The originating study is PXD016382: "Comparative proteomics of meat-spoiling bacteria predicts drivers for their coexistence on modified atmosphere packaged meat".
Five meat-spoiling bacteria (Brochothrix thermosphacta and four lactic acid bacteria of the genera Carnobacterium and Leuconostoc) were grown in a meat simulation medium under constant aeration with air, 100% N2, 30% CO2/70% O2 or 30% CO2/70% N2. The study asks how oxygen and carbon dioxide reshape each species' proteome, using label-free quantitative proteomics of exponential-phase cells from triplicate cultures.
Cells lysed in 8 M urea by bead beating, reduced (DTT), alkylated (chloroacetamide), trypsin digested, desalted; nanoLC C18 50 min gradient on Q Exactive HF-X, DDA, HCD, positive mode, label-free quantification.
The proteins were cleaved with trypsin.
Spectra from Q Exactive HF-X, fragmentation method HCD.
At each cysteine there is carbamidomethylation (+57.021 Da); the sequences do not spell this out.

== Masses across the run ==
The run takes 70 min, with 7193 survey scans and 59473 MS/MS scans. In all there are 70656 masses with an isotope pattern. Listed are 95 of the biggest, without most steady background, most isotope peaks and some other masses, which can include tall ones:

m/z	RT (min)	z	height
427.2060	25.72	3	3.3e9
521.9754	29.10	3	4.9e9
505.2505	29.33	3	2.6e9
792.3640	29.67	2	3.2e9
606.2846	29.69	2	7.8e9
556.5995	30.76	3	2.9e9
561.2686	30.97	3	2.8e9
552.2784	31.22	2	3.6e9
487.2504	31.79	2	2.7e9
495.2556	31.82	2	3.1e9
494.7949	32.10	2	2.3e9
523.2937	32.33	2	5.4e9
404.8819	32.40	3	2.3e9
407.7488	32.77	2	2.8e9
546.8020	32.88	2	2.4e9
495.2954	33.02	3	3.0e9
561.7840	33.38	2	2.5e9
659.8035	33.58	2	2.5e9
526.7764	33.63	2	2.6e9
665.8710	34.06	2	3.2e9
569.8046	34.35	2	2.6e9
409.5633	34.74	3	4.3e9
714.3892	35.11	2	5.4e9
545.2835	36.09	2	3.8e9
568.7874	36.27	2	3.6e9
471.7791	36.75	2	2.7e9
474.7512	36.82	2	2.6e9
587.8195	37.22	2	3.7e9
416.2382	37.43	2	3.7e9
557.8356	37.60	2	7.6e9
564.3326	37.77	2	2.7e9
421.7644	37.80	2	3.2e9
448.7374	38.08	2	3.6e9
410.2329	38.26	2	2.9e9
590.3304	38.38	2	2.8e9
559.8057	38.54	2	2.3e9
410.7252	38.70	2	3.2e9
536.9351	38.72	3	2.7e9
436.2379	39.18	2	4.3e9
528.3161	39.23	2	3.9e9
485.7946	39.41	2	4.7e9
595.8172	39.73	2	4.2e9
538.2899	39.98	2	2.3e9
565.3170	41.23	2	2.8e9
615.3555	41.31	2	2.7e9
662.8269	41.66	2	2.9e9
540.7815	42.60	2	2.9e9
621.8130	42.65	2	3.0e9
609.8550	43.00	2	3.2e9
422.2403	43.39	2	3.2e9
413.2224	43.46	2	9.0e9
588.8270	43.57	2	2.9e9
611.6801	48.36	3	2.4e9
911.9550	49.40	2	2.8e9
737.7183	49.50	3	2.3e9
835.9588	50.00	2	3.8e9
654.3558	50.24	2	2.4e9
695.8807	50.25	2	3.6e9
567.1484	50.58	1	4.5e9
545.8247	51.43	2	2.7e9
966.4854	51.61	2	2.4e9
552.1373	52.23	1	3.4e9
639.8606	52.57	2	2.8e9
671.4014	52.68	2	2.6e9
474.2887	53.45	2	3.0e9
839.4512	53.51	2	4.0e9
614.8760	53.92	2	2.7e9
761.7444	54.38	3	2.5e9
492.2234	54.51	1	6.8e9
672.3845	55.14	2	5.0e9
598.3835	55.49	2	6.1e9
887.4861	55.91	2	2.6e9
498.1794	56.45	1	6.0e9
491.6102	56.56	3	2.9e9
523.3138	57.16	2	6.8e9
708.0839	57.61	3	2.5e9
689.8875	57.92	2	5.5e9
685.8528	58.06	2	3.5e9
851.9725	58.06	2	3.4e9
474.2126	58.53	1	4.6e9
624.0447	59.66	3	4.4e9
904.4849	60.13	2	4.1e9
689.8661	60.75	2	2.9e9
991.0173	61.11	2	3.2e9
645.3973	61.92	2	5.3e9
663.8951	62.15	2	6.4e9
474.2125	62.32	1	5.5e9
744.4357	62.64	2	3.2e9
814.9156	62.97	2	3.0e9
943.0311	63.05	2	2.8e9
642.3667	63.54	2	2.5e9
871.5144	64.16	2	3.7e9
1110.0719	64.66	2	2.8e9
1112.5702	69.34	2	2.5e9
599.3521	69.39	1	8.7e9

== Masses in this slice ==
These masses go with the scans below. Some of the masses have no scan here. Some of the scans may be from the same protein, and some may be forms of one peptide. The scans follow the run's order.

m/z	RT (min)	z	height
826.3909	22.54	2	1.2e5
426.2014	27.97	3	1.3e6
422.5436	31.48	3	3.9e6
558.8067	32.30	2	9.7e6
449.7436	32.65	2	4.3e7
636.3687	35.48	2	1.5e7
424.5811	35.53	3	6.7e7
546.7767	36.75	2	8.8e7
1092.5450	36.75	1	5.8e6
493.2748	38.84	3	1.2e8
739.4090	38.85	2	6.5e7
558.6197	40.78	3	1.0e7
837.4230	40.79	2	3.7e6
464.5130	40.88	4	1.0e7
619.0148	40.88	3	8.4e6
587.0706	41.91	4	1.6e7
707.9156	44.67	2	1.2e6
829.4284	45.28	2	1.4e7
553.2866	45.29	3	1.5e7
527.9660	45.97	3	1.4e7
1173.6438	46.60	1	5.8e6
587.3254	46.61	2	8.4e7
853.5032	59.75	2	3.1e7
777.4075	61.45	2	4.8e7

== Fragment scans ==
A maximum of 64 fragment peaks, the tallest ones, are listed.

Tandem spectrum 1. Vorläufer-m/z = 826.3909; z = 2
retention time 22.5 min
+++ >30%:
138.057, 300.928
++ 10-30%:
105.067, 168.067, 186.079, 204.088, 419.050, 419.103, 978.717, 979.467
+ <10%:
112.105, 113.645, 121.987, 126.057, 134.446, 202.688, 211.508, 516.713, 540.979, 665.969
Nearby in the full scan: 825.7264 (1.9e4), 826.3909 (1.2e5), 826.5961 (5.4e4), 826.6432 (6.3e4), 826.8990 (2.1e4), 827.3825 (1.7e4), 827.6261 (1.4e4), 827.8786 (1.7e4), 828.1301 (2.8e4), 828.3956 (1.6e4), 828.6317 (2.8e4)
Candidate sequences: unassigned

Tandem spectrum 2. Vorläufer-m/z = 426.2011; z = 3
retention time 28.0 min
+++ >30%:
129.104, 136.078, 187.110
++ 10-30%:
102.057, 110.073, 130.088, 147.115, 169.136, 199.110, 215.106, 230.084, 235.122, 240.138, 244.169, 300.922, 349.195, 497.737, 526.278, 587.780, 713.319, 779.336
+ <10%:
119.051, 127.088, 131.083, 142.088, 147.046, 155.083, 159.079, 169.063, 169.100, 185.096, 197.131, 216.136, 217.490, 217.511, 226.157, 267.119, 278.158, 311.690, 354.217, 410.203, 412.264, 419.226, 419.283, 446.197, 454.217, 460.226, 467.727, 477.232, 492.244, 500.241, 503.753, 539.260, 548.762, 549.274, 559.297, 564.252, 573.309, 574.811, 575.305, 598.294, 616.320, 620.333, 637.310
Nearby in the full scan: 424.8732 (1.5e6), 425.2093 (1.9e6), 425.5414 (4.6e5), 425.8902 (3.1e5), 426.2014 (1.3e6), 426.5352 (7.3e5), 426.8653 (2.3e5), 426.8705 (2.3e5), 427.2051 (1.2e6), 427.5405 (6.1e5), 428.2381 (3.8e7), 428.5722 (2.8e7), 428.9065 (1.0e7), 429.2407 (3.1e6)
Candidate sequences: unassigned

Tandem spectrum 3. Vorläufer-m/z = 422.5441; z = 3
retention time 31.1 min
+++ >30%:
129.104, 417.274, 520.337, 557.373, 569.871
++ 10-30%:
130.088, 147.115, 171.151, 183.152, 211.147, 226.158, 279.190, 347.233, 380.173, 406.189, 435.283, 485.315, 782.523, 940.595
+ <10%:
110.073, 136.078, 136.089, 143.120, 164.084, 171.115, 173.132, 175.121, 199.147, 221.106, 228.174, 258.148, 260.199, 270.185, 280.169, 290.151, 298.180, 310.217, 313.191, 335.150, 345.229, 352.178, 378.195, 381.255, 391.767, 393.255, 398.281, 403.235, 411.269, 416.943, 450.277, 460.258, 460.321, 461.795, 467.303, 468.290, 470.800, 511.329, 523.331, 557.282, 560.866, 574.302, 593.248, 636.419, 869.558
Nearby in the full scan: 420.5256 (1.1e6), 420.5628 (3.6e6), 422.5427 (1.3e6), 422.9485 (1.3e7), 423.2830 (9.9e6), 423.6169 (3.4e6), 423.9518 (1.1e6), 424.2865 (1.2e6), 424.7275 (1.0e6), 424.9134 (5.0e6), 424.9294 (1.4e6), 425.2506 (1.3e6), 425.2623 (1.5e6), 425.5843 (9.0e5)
Candidate sequences: unidentified

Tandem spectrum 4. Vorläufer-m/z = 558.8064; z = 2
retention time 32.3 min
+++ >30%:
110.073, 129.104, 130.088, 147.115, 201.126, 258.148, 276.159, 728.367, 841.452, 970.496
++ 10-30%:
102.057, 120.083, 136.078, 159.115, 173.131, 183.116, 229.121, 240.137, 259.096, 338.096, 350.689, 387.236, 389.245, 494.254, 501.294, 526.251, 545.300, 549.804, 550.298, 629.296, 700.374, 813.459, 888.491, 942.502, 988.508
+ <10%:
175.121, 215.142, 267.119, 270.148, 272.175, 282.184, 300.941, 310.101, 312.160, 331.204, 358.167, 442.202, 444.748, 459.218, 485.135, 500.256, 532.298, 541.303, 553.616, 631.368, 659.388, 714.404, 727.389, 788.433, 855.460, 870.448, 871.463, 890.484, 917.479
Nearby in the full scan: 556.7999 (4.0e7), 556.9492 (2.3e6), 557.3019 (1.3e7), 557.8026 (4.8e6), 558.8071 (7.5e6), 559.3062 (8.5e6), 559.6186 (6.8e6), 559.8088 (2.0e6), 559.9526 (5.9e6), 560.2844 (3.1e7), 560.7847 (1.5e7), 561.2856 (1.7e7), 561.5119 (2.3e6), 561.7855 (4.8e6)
Candidate sequences:
#1 DIDREVIEK	near certain
Source protein: Uncharacterized protein (CKN69_11510, A0A7Z8CXP6)
Explained peaks:
102.057	immonium E
129.104	y1-18
130.088	y1-17
147.115	y1
201.126	a2
229.121	b2
258.148	y2-18
276.159	y2
387.236	y6(2+)
389.245	y3
444.748	y7(2+)
500.256	b4
501.294	y8(2+)
549.804	p-18(2+)
550.298	p-17(2+)
629.296	b5
700.374	a6
728.367	b6
813.459	a7
841.452	b7
871.463	y7-17
888.491	y7
942.502	a8
970.496	b8

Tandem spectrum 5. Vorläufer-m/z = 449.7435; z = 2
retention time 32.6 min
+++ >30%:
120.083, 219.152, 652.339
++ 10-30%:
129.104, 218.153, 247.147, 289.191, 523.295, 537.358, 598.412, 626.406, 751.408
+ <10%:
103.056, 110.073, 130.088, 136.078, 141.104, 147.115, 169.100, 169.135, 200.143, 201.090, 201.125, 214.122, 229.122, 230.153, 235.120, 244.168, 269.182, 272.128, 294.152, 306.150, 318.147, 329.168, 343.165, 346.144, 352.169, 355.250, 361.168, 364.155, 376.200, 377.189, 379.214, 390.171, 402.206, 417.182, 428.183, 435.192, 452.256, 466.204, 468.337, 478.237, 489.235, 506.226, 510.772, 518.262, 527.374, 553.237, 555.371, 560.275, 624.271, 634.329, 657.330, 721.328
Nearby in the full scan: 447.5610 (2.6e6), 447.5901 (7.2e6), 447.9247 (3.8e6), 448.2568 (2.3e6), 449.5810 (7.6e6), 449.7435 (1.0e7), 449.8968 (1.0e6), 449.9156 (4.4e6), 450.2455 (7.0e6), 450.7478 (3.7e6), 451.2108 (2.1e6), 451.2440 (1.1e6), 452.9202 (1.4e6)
Candidate sequences:
#1 FVEAYAAK	near certain
Source protein: FMN dependent NADH:quinone oxidoreductase (azoR, A0A2R7ZZ54)
Explained peaks:
120.083	immonium F
129.104	y1-18
130.088	y1-17
136.078	immonium Y
147.115	y1
200.143	y2-18
201.090	int(EA)
201.125	y2-17
218.153	y2
219.152	a2
229.122	int(VE)
247.147	b2
289.191	y3
306.150	int(AYA)
346.144	int(EAY-18)
364.155	int(EAY)
377.189	int(AYAA)
435.192	int(EAYA)
452.256	y4
523.295	y5
634.329	y6-18
652.339	y6
751.408	y7
Likely interfering peptide: RVVISAPASGDM(+15.99)K [z=3] - y2 294.152, b3 355.250, y4 466.204, b4 468.337, y5 553.237, b5 555.371, y6 624.271, b6 626.406, y7 721.328

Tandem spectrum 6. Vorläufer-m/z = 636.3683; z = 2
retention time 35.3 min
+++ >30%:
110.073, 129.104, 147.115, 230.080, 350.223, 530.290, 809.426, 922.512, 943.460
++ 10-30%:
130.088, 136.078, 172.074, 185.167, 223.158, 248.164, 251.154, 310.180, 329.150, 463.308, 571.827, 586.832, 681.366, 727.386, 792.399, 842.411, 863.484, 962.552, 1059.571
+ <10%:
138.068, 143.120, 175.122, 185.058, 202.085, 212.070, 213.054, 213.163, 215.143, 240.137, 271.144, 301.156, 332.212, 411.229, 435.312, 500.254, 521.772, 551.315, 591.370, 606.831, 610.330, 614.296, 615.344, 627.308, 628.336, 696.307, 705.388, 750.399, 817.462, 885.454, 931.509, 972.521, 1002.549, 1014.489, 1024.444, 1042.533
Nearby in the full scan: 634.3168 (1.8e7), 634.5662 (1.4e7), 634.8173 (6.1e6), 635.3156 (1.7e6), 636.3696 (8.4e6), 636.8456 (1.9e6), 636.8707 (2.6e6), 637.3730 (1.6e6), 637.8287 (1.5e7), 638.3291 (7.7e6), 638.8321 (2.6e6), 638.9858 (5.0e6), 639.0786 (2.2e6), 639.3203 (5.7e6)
Candidate sequences:
#1 VLHIQASGGVYK	near certain
Source protein: FMN dependent NADH:quinone oxidoreductase (azoR, A0A2R7ZZ54)
Explained peaks:
110.073	immonium H
129.104	y1-18
130.088	y1-17
136.078	immonium Y
147.115	y1
185.167	a2
202.085	int(SGG)
213.163	b2
223.158	int(LH-28)
251.154	int(LH)
301.156	int(SGGV)
310.180	y2
332.212	b3-18
350.223	b3
435.312	a4
463.308	b4
521.772	y10-17(2+)
530.290	y10(2+)
586.832	y11(2+)
591.370	b5
610.330	y6
681.366	y7
792.399	y8-17
809.426	y8
863.484	b9
922.512	y9
962.552	b10
1059.571	y10

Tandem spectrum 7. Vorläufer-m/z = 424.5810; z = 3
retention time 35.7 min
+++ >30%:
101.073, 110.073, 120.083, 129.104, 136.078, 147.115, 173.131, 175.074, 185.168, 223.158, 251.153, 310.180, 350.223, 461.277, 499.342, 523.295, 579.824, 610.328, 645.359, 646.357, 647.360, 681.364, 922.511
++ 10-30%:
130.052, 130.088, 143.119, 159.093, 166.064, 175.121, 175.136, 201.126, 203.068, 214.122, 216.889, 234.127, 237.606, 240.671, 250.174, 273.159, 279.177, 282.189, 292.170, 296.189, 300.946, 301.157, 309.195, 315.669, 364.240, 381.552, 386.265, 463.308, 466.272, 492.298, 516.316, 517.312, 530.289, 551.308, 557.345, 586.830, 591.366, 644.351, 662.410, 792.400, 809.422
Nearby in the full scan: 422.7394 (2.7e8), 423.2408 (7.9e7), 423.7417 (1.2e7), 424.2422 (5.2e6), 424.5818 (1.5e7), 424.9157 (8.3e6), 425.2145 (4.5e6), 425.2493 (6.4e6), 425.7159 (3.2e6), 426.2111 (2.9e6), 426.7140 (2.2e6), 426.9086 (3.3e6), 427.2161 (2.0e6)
The same neutral mass as scan 6, at another charge and at about the same time. Recurring here: that scan's y1, y2, y6, y7, y8, y9, y10(2+) and y11(2+).
Candidate sequences:
#1 VLHIQASGGVYK	near certain
Source protein: FMN dependent NADH:quinone oxidoreductase (azoR, A0A2R7ZZ54)
Explained peaks:
101.073	immonium Q
110.073	immonium H
129.104	y1-18
130.088	y1-17
136.078	immonium Y
147.115	y1
185.168	a2
214.122	int(GGV)
223.158	int(LH-28)
251.153	int(LH)
292.170	y2-18
296.189	b5(2+)
310.180	y2
350.223	b3
364.240	int(LHI)
463.308	b4
466.272	y4
492.298	int(LHIQ)
523.295	y5
530.289	y10(2+)
586.830	y11(2+)
591.366	b5
610.328	y6
662.410	b6
681.364	y7
792.400	y8-17
809.422	y8
922.511	y9

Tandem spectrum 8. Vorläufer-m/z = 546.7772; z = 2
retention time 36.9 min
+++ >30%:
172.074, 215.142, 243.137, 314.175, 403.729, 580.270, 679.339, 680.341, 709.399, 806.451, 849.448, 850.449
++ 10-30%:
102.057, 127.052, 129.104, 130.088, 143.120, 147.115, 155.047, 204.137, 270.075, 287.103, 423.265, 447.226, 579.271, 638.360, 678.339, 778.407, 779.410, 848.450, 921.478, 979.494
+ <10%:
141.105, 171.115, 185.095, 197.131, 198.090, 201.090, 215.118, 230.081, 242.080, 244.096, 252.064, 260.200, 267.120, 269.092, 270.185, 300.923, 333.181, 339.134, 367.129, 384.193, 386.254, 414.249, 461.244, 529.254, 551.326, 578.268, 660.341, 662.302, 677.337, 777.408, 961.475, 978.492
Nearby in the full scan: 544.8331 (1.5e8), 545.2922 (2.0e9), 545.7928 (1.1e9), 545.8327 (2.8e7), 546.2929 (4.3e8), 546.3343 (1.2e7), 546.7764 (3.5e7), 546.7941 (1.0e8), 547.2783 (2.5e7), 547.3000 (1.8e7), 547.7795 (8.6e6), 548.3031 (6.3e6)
Candidate sequences:
#1 GNDPASQYLK	near certain
Source protein: FMN dependent NADH:quinone oxidoreductase (azoR, A0A2R7ZZ54)
Explained peaks:
129.104	y1-18
130.088	y1-17
147.115	y1
155.047	b2-17
172.074	b2
260.200	y2
269.092	b3-18
270.075	b3-17
287.103	b3
367.129	b4-17
384.193	int(PASQ)
403.729	y7(2+)
423.265	y3
461.244	y8(2+)
551.326	y4
638.360	y5
660.341	int(PASQYL)
709.399	y6
806.451	y7
921.478	y8
Likely interfering peptide: LEAVVMNEGK [z=2] - y2 204.137, b2 243.137, b3 314.175, y3 333.181, y4 447.226, y5 578.268, y6 677.337

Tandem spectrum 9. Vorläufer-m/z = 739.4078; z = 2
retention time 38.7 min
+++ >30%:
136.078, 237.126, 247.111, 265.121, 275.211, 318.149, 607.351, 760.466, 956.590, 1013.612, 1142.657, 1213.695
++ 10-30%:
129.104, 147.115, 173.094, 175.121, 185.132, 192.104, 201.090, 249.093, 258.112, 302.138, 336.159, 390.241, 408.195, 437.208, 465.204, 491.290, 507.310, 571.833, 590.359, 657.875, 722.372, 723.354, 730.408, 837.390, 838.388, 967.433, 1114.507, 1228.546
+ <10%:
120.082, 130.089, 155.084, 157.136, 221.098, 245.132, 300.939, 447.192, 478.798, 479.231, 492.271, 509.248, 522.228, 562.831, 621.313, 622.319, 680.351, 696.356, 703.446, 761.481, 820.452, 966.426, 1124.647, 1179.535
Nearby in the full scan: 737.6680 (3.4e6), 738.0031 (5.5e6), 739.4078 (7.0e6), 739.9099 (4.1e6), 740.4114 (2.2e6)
Candidate sequences:
#1 YTAEGPVGLVTDKK	near certain
Source protein: FMN dependent NADH:quinone oxidoreductase (azoR, A0A2R7ZZ54)
Explained peaks:
129.104	y1-18
130.089	y1-17
136.078	immonium Y
147.115	y1
155.084	int(GP)
173.094	int(TA)
201.090	int(AE)
237.126	a2
247.111	b2-18
258.112	int(AEG)
265.121	b2
275.211	y2
302.138	int(TAE)
318.149	b3-18
336.159	b3
390.241	y3
437.208	a4
447.192	b4-18
465.204	b4
478.798	y9(2+)
491.290	y4
507.310	y10(2+)
522.228	b5
562.831	y11-18(2+)
571.833	y11(2+)
590.359	y5
607.351	y12(2+)
657.875	y13(2+)
703.446	y6
730.408	p-18(2+)
760.466	y7
956.590	y9
1013.612	y10
1124.647	y11-18
1142.657	y11
1213.695	y12

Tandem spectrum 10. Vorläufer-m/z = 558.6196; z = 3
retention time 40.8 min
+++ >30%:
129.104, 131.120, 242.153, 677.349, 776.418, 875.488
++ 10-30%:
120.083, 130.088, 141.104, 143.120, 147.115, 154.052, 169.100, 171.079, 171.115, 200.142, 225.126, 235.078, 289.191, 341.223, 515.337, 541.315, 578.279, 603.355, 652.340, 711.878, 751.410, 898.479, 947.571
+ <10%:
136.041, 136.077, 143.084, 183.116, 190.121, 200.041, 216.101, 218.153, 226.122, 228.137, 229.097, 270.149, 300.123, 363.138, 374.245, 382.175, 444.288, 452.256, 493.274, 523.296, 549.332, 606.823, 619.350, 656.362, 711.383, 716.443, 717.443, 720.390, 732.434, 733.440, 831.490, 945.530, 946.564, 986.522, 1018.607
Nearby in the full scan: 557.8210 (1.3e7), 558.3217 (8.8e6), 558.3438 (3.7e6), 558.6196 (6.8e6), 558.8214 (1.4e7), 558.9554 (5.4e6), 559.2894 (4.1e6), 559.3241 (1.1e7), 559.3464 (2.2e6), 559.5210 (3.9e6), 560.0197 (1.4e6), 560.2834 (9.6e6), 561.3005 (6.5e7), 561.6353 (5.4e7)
Relative to scan 5, the neutral mass is about 775.36 Da heavier. Shared peaks include that scan's y1, y2, y3, y4, y5, y6 and y7.
Candidate sequences:
#1 SM(+15.99)QVADKFVEAYAAK	near certain
Source protein: FMN dependent NADH:quinone oxidoreductase (azoR, A0A2R7ZZ54)
Explained peaks:
120.083	immonium F
129.104	y1-18
130.088	y1-17
136.077	immonium Y
147.115	y1
171.079	b2-64
200.142	y2-18
218.153	y2
235.078	b2
289.191	y3
363.138	b3
452.256	y4
523.296	y5
606.823	y11(2+)
652.340	y6
656.362	y12(2+)
711.383	y13-18(2+)
711.878	y13-17(2+)
720.390	y13(2+)
751.410	y7
898.479	y8
Likely interfering peptide: LQVVVNTMGR [z=2] - b2 242.153, b3 341.223, y5 578.279, y6 677.349, y7 776.418, y8 875.488

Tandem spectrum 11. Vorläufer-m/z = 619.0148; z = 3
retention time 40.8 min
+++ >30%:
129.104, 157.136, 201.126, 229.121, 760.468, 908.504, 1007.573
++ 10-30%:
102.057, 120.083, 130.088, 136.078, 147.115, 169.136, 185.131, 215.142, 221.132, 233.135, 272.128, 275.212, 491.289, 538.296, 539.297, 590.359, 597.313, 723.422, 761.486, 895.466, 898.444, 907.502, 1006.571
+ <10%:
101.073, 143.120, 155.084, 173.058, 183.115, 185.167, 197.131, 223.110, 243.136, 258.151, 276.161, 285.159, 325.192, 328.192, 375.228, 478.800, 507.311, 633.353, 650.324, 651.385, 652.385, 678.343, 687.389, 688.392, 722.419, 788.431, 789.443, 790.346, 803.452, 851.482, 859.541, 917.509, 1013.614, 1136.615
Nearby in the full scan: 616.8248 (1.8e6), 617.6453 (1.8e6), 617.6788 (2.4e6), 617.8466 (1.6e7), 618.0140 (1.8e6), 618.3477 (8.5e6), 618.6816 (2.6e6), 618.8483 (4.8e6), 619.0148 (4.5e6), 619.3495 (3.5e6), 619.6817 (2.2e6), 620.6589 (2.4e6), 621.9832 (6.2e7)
Candidate sequences:
#1 TFKYTAEGPVGLVTDKK with an M+1 precursor	near certain
Source protein: FMN dependent NADH:quinone oxidoreductase (azoR, A0A2R7ZZ54)
Explained peaks:
102.057	immonium E
120.083	immonium F
129.104	y1-18
130.088	y1-17
136.078	immonium Y
147.115	y1
221.132	a2
275.212	y2
478.800	y9(2+)
491.289	y4
507.311	y10(2+)
590.359	y5
760.468	y7
803.452	y15(2+)
859.541	y8
898.444	b8
1013.614	y10

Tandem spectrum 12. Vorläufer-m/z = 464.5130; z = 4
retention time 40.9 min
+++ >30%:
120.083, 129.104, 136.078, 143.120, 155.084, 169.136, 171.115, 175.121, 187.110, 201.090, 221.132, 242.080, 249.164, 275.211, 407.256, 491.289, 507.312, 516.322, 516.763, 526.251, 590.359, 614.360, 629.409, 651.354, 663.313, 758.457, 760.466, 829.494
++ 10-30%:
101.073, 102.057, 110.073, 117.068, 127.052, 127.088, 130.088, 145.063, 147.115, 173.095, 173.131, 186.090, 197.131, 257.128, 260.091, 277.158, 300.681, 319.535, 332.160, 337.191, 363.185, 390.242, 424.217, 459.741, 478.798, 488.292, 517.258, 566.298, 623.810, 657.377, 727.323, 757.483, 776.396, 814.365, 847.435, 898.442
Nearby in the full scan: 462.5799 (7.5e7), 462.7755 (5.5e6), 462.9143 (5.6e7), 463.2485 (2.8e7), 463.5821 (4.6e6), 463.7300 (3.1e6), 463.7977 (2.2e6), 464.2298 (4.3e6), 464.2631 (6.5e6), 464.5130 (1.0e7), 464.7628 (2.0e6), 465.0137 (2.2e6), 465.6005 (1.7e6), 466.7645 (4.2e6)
Candidate sequences:
#1 TFKYTAEGPVGLVTDKK with an M+1 precursor	near certain
Source protein: FMN dependent NADH:quinone oxidoreductase (azoR, A0A2R7ZZ54)
Explained peaks:
102.057	immonium E
120.083	immonium F
129.104	y1-18
130.088	y1-17
136.078	immonium Y
147.115	y1
187.110	y3-17(2+)
221.132	a2
275.211	y2
319.535	y9(3+)
390.242	y3
478.798	y9(2+)
491.289	y4
507.312	y10(2+)
590.359	y5
760.466	y7
898.442	b8

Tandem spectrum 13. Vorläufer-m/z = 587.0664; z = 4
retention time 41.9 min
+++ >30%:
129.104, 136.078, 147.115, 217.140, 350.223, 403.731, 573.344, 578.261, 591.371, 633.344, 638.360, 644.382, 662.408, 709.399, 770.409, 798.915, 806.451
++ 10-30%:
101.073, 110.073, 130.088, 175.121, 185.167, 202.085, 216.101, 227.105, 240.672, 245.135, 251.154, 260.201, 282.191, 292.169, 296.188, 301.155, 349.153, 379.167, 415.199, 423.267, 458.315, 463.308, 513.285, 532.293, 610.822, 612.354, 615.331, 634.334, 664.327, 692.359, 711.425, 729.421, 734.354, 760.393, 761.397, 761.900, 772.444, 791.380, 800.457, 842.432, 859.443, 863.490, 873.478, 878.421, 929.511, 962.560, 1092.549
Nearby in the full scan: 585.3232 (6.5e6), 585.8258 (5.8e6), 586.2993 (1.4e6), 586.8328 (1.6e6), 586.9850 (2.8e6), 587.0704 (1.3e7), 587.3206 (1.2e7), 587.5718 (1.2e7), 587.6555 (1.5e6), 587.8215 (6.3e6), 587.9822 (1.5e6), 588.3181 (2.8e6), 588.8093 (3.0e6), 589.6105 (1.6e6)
Compared with scan 6, the neutral mass is about 1073.51 Da heavier. Shared peaks include scan 6's b3, b4, b5, b9, b10 and y1.
Candidate sequences:
#1 VLHIQASGGVYKGNDPASQYLK	very likely
Source protein: FMN dependent NADH:quinone oxidoreductase (azoR, A0A2R7ZZ54)
Explained peaks:
101.073	immonium Q
110.073	immonium H
129.104	y1-18
130.088	y1-17
136.078	immonium Y
147.115	y1
185.167	a2
202.085	int(SGG)
216.101	int(SQ)
251.154	int(LH)
260.201	y2
292.169	int(YK)
296.188	b5(2+)
301.155	int(SGGV)
350.223	b3
379.167	int(SQY)
403.731	b8(2+)
415.199	int(KGND)
423.267	y3
463.308	b4
591.371	b5
610.822	y11(2+)
638.360	y5
662.408	b6
692.359	y12(2+)
709.399	y6
761.397	b15-18(2+)
761.900	b15-17(2+)
770.409	b15(2+)
798.915	y15(2+)
842.432	y16(2+)
863.490	b9
962.560	b10
1092.549	y10
Likely interfering peptide: AYNLVVPPSGR [z=2] - y1 175.121, b3 349.153, y5 513.285, y6 612.354, y7 711.425

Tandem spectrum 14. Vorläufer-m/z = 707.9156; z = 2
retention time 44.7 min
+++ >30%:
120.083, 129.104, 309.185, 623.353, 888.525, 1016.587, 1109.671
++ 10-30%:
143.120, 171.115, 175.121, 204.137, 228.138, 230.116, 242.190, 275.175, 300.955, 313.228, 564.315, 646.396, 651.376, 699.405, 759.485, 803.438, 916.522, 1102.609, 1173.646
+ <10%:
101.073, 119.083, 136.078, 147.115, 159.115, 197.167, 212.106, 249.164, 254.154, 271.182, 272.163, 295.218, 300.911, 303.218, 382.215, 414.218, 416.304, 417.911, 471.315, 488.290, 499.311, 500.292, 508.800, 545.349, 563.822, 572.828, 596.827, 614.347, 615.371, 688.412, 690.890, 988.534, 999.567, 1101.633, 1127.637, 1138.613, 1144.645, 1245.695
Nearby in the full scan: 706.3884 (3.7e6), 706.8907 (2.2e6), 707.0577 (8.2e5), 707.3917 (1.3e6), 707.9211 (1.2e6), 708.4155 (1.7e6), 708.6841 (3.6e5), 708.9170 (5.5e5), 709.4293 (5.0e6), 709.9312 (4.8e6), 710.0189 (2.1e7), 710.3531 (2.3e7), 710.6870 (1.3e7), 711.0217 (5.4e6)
Candidate sequences:
#1 LKAWIDTVNVAGK	near certain
Source protein: FMN dependent NADH:quinone oxidoreductase (azoR, A0A2R7ZZ54)
Explained peaks:
129.104	y1-18
147.115	y1
204.137	y2
228.138	int(VAG)
242.190	b2
275.175	y3
295.218	b3-18
313.228	b3
471.315	a4
488.290	y5
499.311	b4
651.376	y12(2+)
688.412	y7
699.405	p-17(2+)
803.438	y8
916.522	y9
1102.609	y10
1173.646	y11

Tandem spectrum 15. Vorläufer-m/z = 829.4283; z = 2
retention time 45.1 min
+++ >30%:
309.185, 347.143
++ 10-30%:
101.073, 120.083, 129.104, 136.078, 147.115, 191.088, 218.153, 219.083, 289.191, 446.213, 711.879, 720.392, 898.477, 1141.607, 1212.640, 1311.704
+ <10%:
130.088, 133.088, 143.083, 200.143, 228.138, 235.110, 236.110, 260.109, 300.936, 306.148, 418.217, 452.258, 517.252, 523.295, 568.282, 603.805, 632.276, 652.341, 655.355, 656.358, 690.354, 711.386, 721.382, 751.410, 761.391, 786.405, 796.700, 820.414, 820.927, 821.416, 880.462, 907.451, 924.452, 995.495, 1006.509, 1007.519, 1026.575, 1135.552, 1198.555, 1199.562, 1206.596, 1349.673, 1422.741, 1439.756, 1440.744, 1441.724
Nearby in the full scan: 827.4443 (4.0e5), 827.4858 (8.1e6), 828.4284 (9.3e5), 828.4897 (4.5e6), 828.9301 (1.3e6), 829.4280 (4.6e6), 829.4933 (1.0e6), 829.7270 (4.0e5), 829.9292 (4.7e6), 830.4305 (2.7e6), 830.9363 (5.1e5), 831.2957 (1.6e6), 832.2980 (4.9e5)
Relative to scan 10, this peptide measures about 15.99 Da lighter. Recurring here: scan 10's y3, y4, y5, y6, y7, y8, y12(2+) and y13(2+). Moved by the same mass: scan 10's b2 to 219.083, b3 to 347.143.
Candidate sequences:
#1 SMQVADKFVEAYAAK	near certain
Source protein: FMN dependent NADH:quinone oxidoreductase (azoR, A0A2R7ZZ54)
Explained peaks:
101.073	immonium Q
120.083	immonium F
129.104	y1-18
130.088	y1-17
136.078	immonium Y
143.083	int(AA)
147.115	y1
191.088	a2
200.143	y2-18
218.153	y2
219.083	b2
228.138	int(QV)
235.110	int(AY)
260.109	int(MQ)
289.191	y3
306.148	int(AYA)
347.143	b3
418.217	a4
446.213	b4
452.258	y4
517.252	b5
523.295	y5
568.282	b10(2+)
603.805	b11(2+)
632.276	b6
652.341	y6
656.358	y12(2+)
711.386	y13-18(2+)
711.879	y13-17(2+)
720.392	y13(2+)
751.410	y7
820.414	p-18(2+)
880.462	y8-18
898.477	y8
907.451	b8
1006.509	b9
1007.519	b9+i
1026.575	y9
1135.552	b10
1141.607	y10
1206.596	b11
1212.640	y11
1311.704	y12
1422.741	y13-17
1439.756	y13

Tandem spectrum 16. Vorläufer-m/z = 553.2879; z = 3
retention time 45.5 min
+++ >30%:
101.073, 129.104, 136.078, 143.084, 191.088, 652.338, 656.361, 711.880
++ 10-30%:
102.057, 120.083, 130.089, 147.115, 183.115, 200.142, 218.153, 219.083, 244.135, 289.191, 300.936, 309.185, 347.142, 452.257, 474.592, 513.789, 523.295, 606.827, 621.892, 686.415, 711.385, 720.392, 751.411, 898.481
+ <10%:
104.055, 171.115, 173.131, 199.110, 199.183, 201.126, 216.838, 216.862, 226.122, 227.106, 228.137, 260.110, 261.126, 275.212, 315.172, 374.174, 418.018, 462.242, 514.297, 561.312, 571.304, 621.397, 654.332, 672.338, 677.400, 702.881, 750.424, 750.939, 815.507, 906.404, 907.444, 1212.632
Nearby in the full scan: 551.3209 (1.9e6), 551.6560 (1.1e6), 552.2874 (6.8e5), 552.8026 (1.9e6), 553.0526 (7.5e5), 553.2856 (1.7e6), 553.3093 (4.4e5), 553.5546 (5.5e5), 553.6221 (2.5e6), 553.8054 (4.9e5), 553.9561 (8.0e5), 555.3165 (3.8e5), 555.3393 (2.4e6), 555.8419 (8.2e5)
The same neutral mass as scan 15, in a different charge state and at about the same time. Shared peaks include scan 15's y4, y5, y6, y7, y8, y11, y12(2+) and y13(2+).
Candidate sequences:
#1 SMQVADKFVEAYAAK	near certain
Source protein: FMN dependent NADH:quinone oxidoreductase (azoR, A0A2R7ZZ54)
Explained peaks:
101.073	immonium Q
102.057	immonium E
104.055	immonium M
120.083	immonium F
129.104	y1-18
130.089	y1-17
136.078	immonium Y
143.084	int(AA)
147.115	y1
171.115	int(VA)
191.088	a2
200.142	y2-18
201.126	y2-17
218.153	y2
219.083	b2
228.137	int(QV)
244.135	int(DK)
260.110	int(MQ)
289.191	y3
315.172	int(ADK)
347.142	b3
452.257	y4
462.242	int(ADKF)
513.789	y9(2+)
523.295	y5
571.304	y10(2+)
606.827	y11(2+)
652.338	y6
656.361	y12(2+)
711.385	y13-18(2+)
711.880	y13-17(2+)
720.392	y13(2+)
751.411	y7
898.481	y8
907.444	b8
1212.632	y11

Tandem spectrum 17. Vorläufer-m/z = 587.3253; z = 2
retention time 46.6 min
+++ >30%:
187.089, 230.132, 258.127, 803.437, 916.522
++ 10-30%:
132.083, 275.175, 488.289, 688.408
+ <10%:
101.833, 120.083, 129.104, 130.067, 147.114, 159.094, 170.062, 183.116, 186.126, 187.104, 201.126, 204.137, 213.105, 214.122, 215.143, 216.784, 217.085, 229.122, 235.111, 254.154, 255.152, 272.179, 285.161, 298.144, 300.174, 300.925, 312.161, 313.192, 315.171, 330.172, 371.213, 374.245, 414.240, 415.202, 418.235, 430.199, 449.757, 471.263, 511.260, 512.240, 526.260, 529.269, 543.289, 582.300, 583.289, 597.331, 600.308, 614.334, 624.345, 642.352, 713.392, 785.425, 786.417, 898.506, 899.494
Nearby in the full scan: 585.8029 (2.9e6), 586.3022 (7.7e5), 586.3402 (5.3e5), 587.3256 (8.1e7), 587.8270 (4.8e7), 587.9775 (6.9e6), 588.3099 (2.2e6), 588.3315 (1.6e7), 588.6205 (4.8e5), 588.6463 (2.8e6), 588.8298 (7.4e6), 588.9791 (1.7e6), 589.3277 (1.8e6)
Against scan 14, this peptide measures about 241.18 Da lighter. Shared peaks include scan 14's y1, y2, y3, y5, y7, y8 and y9. Shifted by that mass: that scan's b4 to 258.127 (b2 here).
Candidate sequences:
#1 AWIDTVNVAGK	near certain
Source protein: FMN dependent NADH:quinone oxidoreductase (azoR, A0A2R7ZZ54)
Explained peaks:
129.104	y1-18
147.114	y1
159.094	immonium W
183.116	int(TV-18)
186.126	y2-18
201.126	int(TV)
204.137	y2
214.122	int(VN)
217.085	int(DT)
229.122	int(ID)
230.132	a2
258.127	b2
272.179	int(WI-28)
275.175	y3
285.161	int(NVA)
300.174	int(WI)
312.161	int(IDT-18)
313.192	int(VNV)
315.171	int(TVN)
330.172	int(IDT)
371.213	b3
374.245	y4
414.240	int(TVNV)
415.202	int(WID)
430.199	int(DTVN)
449.757	y9-18(2+)
471.263	y5-17
488.289	y5
543.289	y10-17(2+)
688.408	y7
785.425	y8-18
786.417	y8-17
803.437	y8
898.506	y9-18
899.494	y9-17
916.522	y9

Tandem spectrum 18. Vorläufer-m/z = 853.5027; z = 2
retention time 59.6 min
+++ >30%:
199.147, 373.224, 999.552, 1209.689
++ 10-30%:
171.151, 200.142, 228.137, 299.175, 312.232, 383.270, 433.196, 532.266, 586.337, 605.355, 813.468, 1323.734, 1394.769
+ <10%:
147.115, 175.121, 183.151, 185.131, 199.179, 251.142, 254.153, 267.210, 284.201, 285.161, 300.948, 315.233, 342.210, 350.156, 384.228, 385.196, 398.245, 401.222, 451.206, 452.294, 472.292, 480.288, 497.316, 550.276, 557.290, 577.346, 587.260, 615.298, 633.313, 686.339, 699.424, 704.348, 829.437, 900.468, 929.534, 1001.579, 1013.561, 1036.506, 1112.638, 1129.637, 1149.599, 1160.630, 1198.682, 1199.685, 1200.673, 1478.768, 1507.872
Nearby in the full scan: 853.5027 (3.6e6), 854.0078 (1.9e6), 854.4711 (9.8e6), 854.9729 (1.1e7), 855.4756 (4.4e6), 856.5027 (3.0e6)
Candidate sequences:
#1 VVIANPLWNLNVPTR	near certain
Source protein: FMN dependent NADH:quinone oxidoreductase (azoR, A0A2R7ZZ54)
Explained peaks:
171.151	a2
175.121	y1
185.131	int(IA)
199.147	b2
200.142	int(NL-28)
228.137	int(NL)
284.201	int(VIA)
299.175	int(IAN)
312.232	b3
373.224	y3
383.270	b4
398.245	int(VIAN)
472.292	y4
480.288	b5-17
497.316	b5
577.346	b6-17
586.337	y5
605.355	y10(2+)
699.424	y6
813.468	y7
999.552	y8
1112.638	y9
1209.689	y10
1323.734	y11
1394.769	y12
Likely interfering peptide: GLTYLFIAHDLSMVK [z=2] - y1 147.115, y7 829.437, y8 900.468, y9 1013.561, y10 1160.630

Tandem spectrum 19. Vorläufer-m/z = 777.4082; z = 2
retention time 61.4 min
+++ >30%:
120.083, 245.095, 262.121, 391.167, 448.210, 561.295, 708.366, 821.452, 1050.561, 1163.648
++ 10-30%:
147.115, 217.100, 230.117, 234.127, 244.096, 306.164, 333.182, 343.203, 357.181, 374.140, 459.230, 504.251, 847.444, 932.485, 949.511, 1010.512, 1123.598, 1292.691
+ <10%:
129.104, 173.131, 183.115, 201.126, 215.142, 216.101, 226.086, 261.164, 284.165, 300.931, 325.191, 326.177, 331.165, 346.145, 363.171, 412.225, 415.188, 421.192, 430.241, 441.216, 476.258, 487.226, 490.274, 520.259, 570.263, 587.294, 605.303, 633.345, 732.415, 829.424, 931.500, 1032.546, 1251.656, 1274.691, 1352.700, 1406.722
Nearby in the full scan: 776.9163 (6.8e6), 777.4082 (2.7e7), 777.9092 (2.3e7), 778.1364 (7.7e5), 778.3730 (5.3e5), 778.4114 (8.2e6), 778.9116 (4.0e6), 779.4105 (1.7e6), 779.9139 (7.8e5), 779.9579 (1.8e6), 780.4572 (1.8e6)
Candidate sequences:
#1 FNELTQLFLDADK	near certain
Source protein: FMN dependent NADH:quinone oxidoreductase (azoR, A0A2R7ZZ54)
Explained peaks:
120.083	immonium F
129.104	y1-18
147.115	y1
215.142	int(LT)
216.101	int(NE-28)
226.086	int(NE-18)
230.117	int(TQ)
234.127	a2
244.096	int(NE)
245.095	b2-17
261.164	int(LF)
262.121	b2
325.191	int(LTQ-18)
333.182	y3
343.203	int(LTQ)
357.181	int(NEL)
363.171	a3
374.140	b3-17
391.167	b3
415.188	int(LDAD)
448.210	y4
476.258	a4
487.226	b4-17
490.274	int(TQLF)
504.251	b4
561.295	y5
587.294	b5-18
605.303	b5
708.366	y6
821.452	y7
829.424	b7-17
931.500	y8-18
932.485	y8-17
949.511	y8
1032.546	y9-18
1050.561	y9
1163.648	y10
1274.691	y11-18
1292.691	y11
Likely interfering peptide: VTTGAIYDVLVDMR [z=2] - b2 201.126, y2 306.164, y3 421.192, y4 520.259, y5 633.345, y6 732.415, y7 847.444, y8 1010.512, y9 1123.598, y11 1251.656, y12 1352.700

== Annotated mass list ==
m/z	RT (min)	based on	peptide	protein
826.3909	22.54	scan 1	no label	-
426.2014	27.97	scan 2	no label	-
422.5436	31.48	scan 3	no label	-
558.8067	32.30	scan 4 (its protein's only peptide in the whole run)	DIDREVIEK	Uncharacterized protein (A0A7Z8CXP6) (rests on one peptide)
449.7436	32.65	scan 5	FVEAYAAK	azoR
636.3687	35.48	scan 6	VLHIQASGGVYK	azoR
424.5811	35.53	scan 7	VLHIQASGGVYK	azoR
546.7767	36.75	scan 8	GNDPASQYLK	azoR
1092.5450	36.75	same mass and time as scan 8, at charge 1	GNDPASQYLK	azoR
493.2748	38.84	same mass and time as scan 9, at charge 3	YTAEGPVGLVTDKK	azoR
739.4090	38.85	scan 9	YTAEGPVGLVTDKK	azoR
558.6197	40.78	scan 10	SM(+15.99)QVADKFVEAYAAK	azoR
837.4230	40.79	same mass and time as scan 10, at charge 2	SM(+15.99)QVADKFVEAYAAK	azoR
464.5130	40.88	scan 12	TFKYTAEGPVGLVTDKK with an M+1 precursor	azoR
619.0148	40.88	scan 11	TFKYTAEGPVGLVTDKK with an M+1 precursor	azoR
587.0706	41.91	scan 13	VLHIQASGGVYKGNDPASQYLK	azoR
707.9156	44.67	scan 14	LKAWIDTVNVAGK	azoR
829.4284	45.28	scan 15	SMQVADKFVEAYAAK	azoR
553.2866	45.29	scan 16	SMQVADKFVEAYAAK	azoR
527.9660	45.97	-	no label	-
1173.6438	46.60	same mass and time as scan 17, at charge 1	AWIDTVNVAGK	azoR
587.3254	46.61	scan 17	AWIDTVNVAGK	azoR
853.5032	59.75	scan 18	VVIANPLWNLNVPTR	azoR
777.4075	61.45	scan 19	FNELTQLFLDADK	azoR

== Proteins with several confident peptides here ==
- Scans 5, 6, 7, 8, 9, 10, 11, 12, 13, 14, 15, 16, 17, 18 and 19: 11 peptides of FMN dependent NADH:quinone oxidoreductase (azoR, A0A2R7ZZ54). These scans cover residues 19-33 and 83-162 of its 206 residues.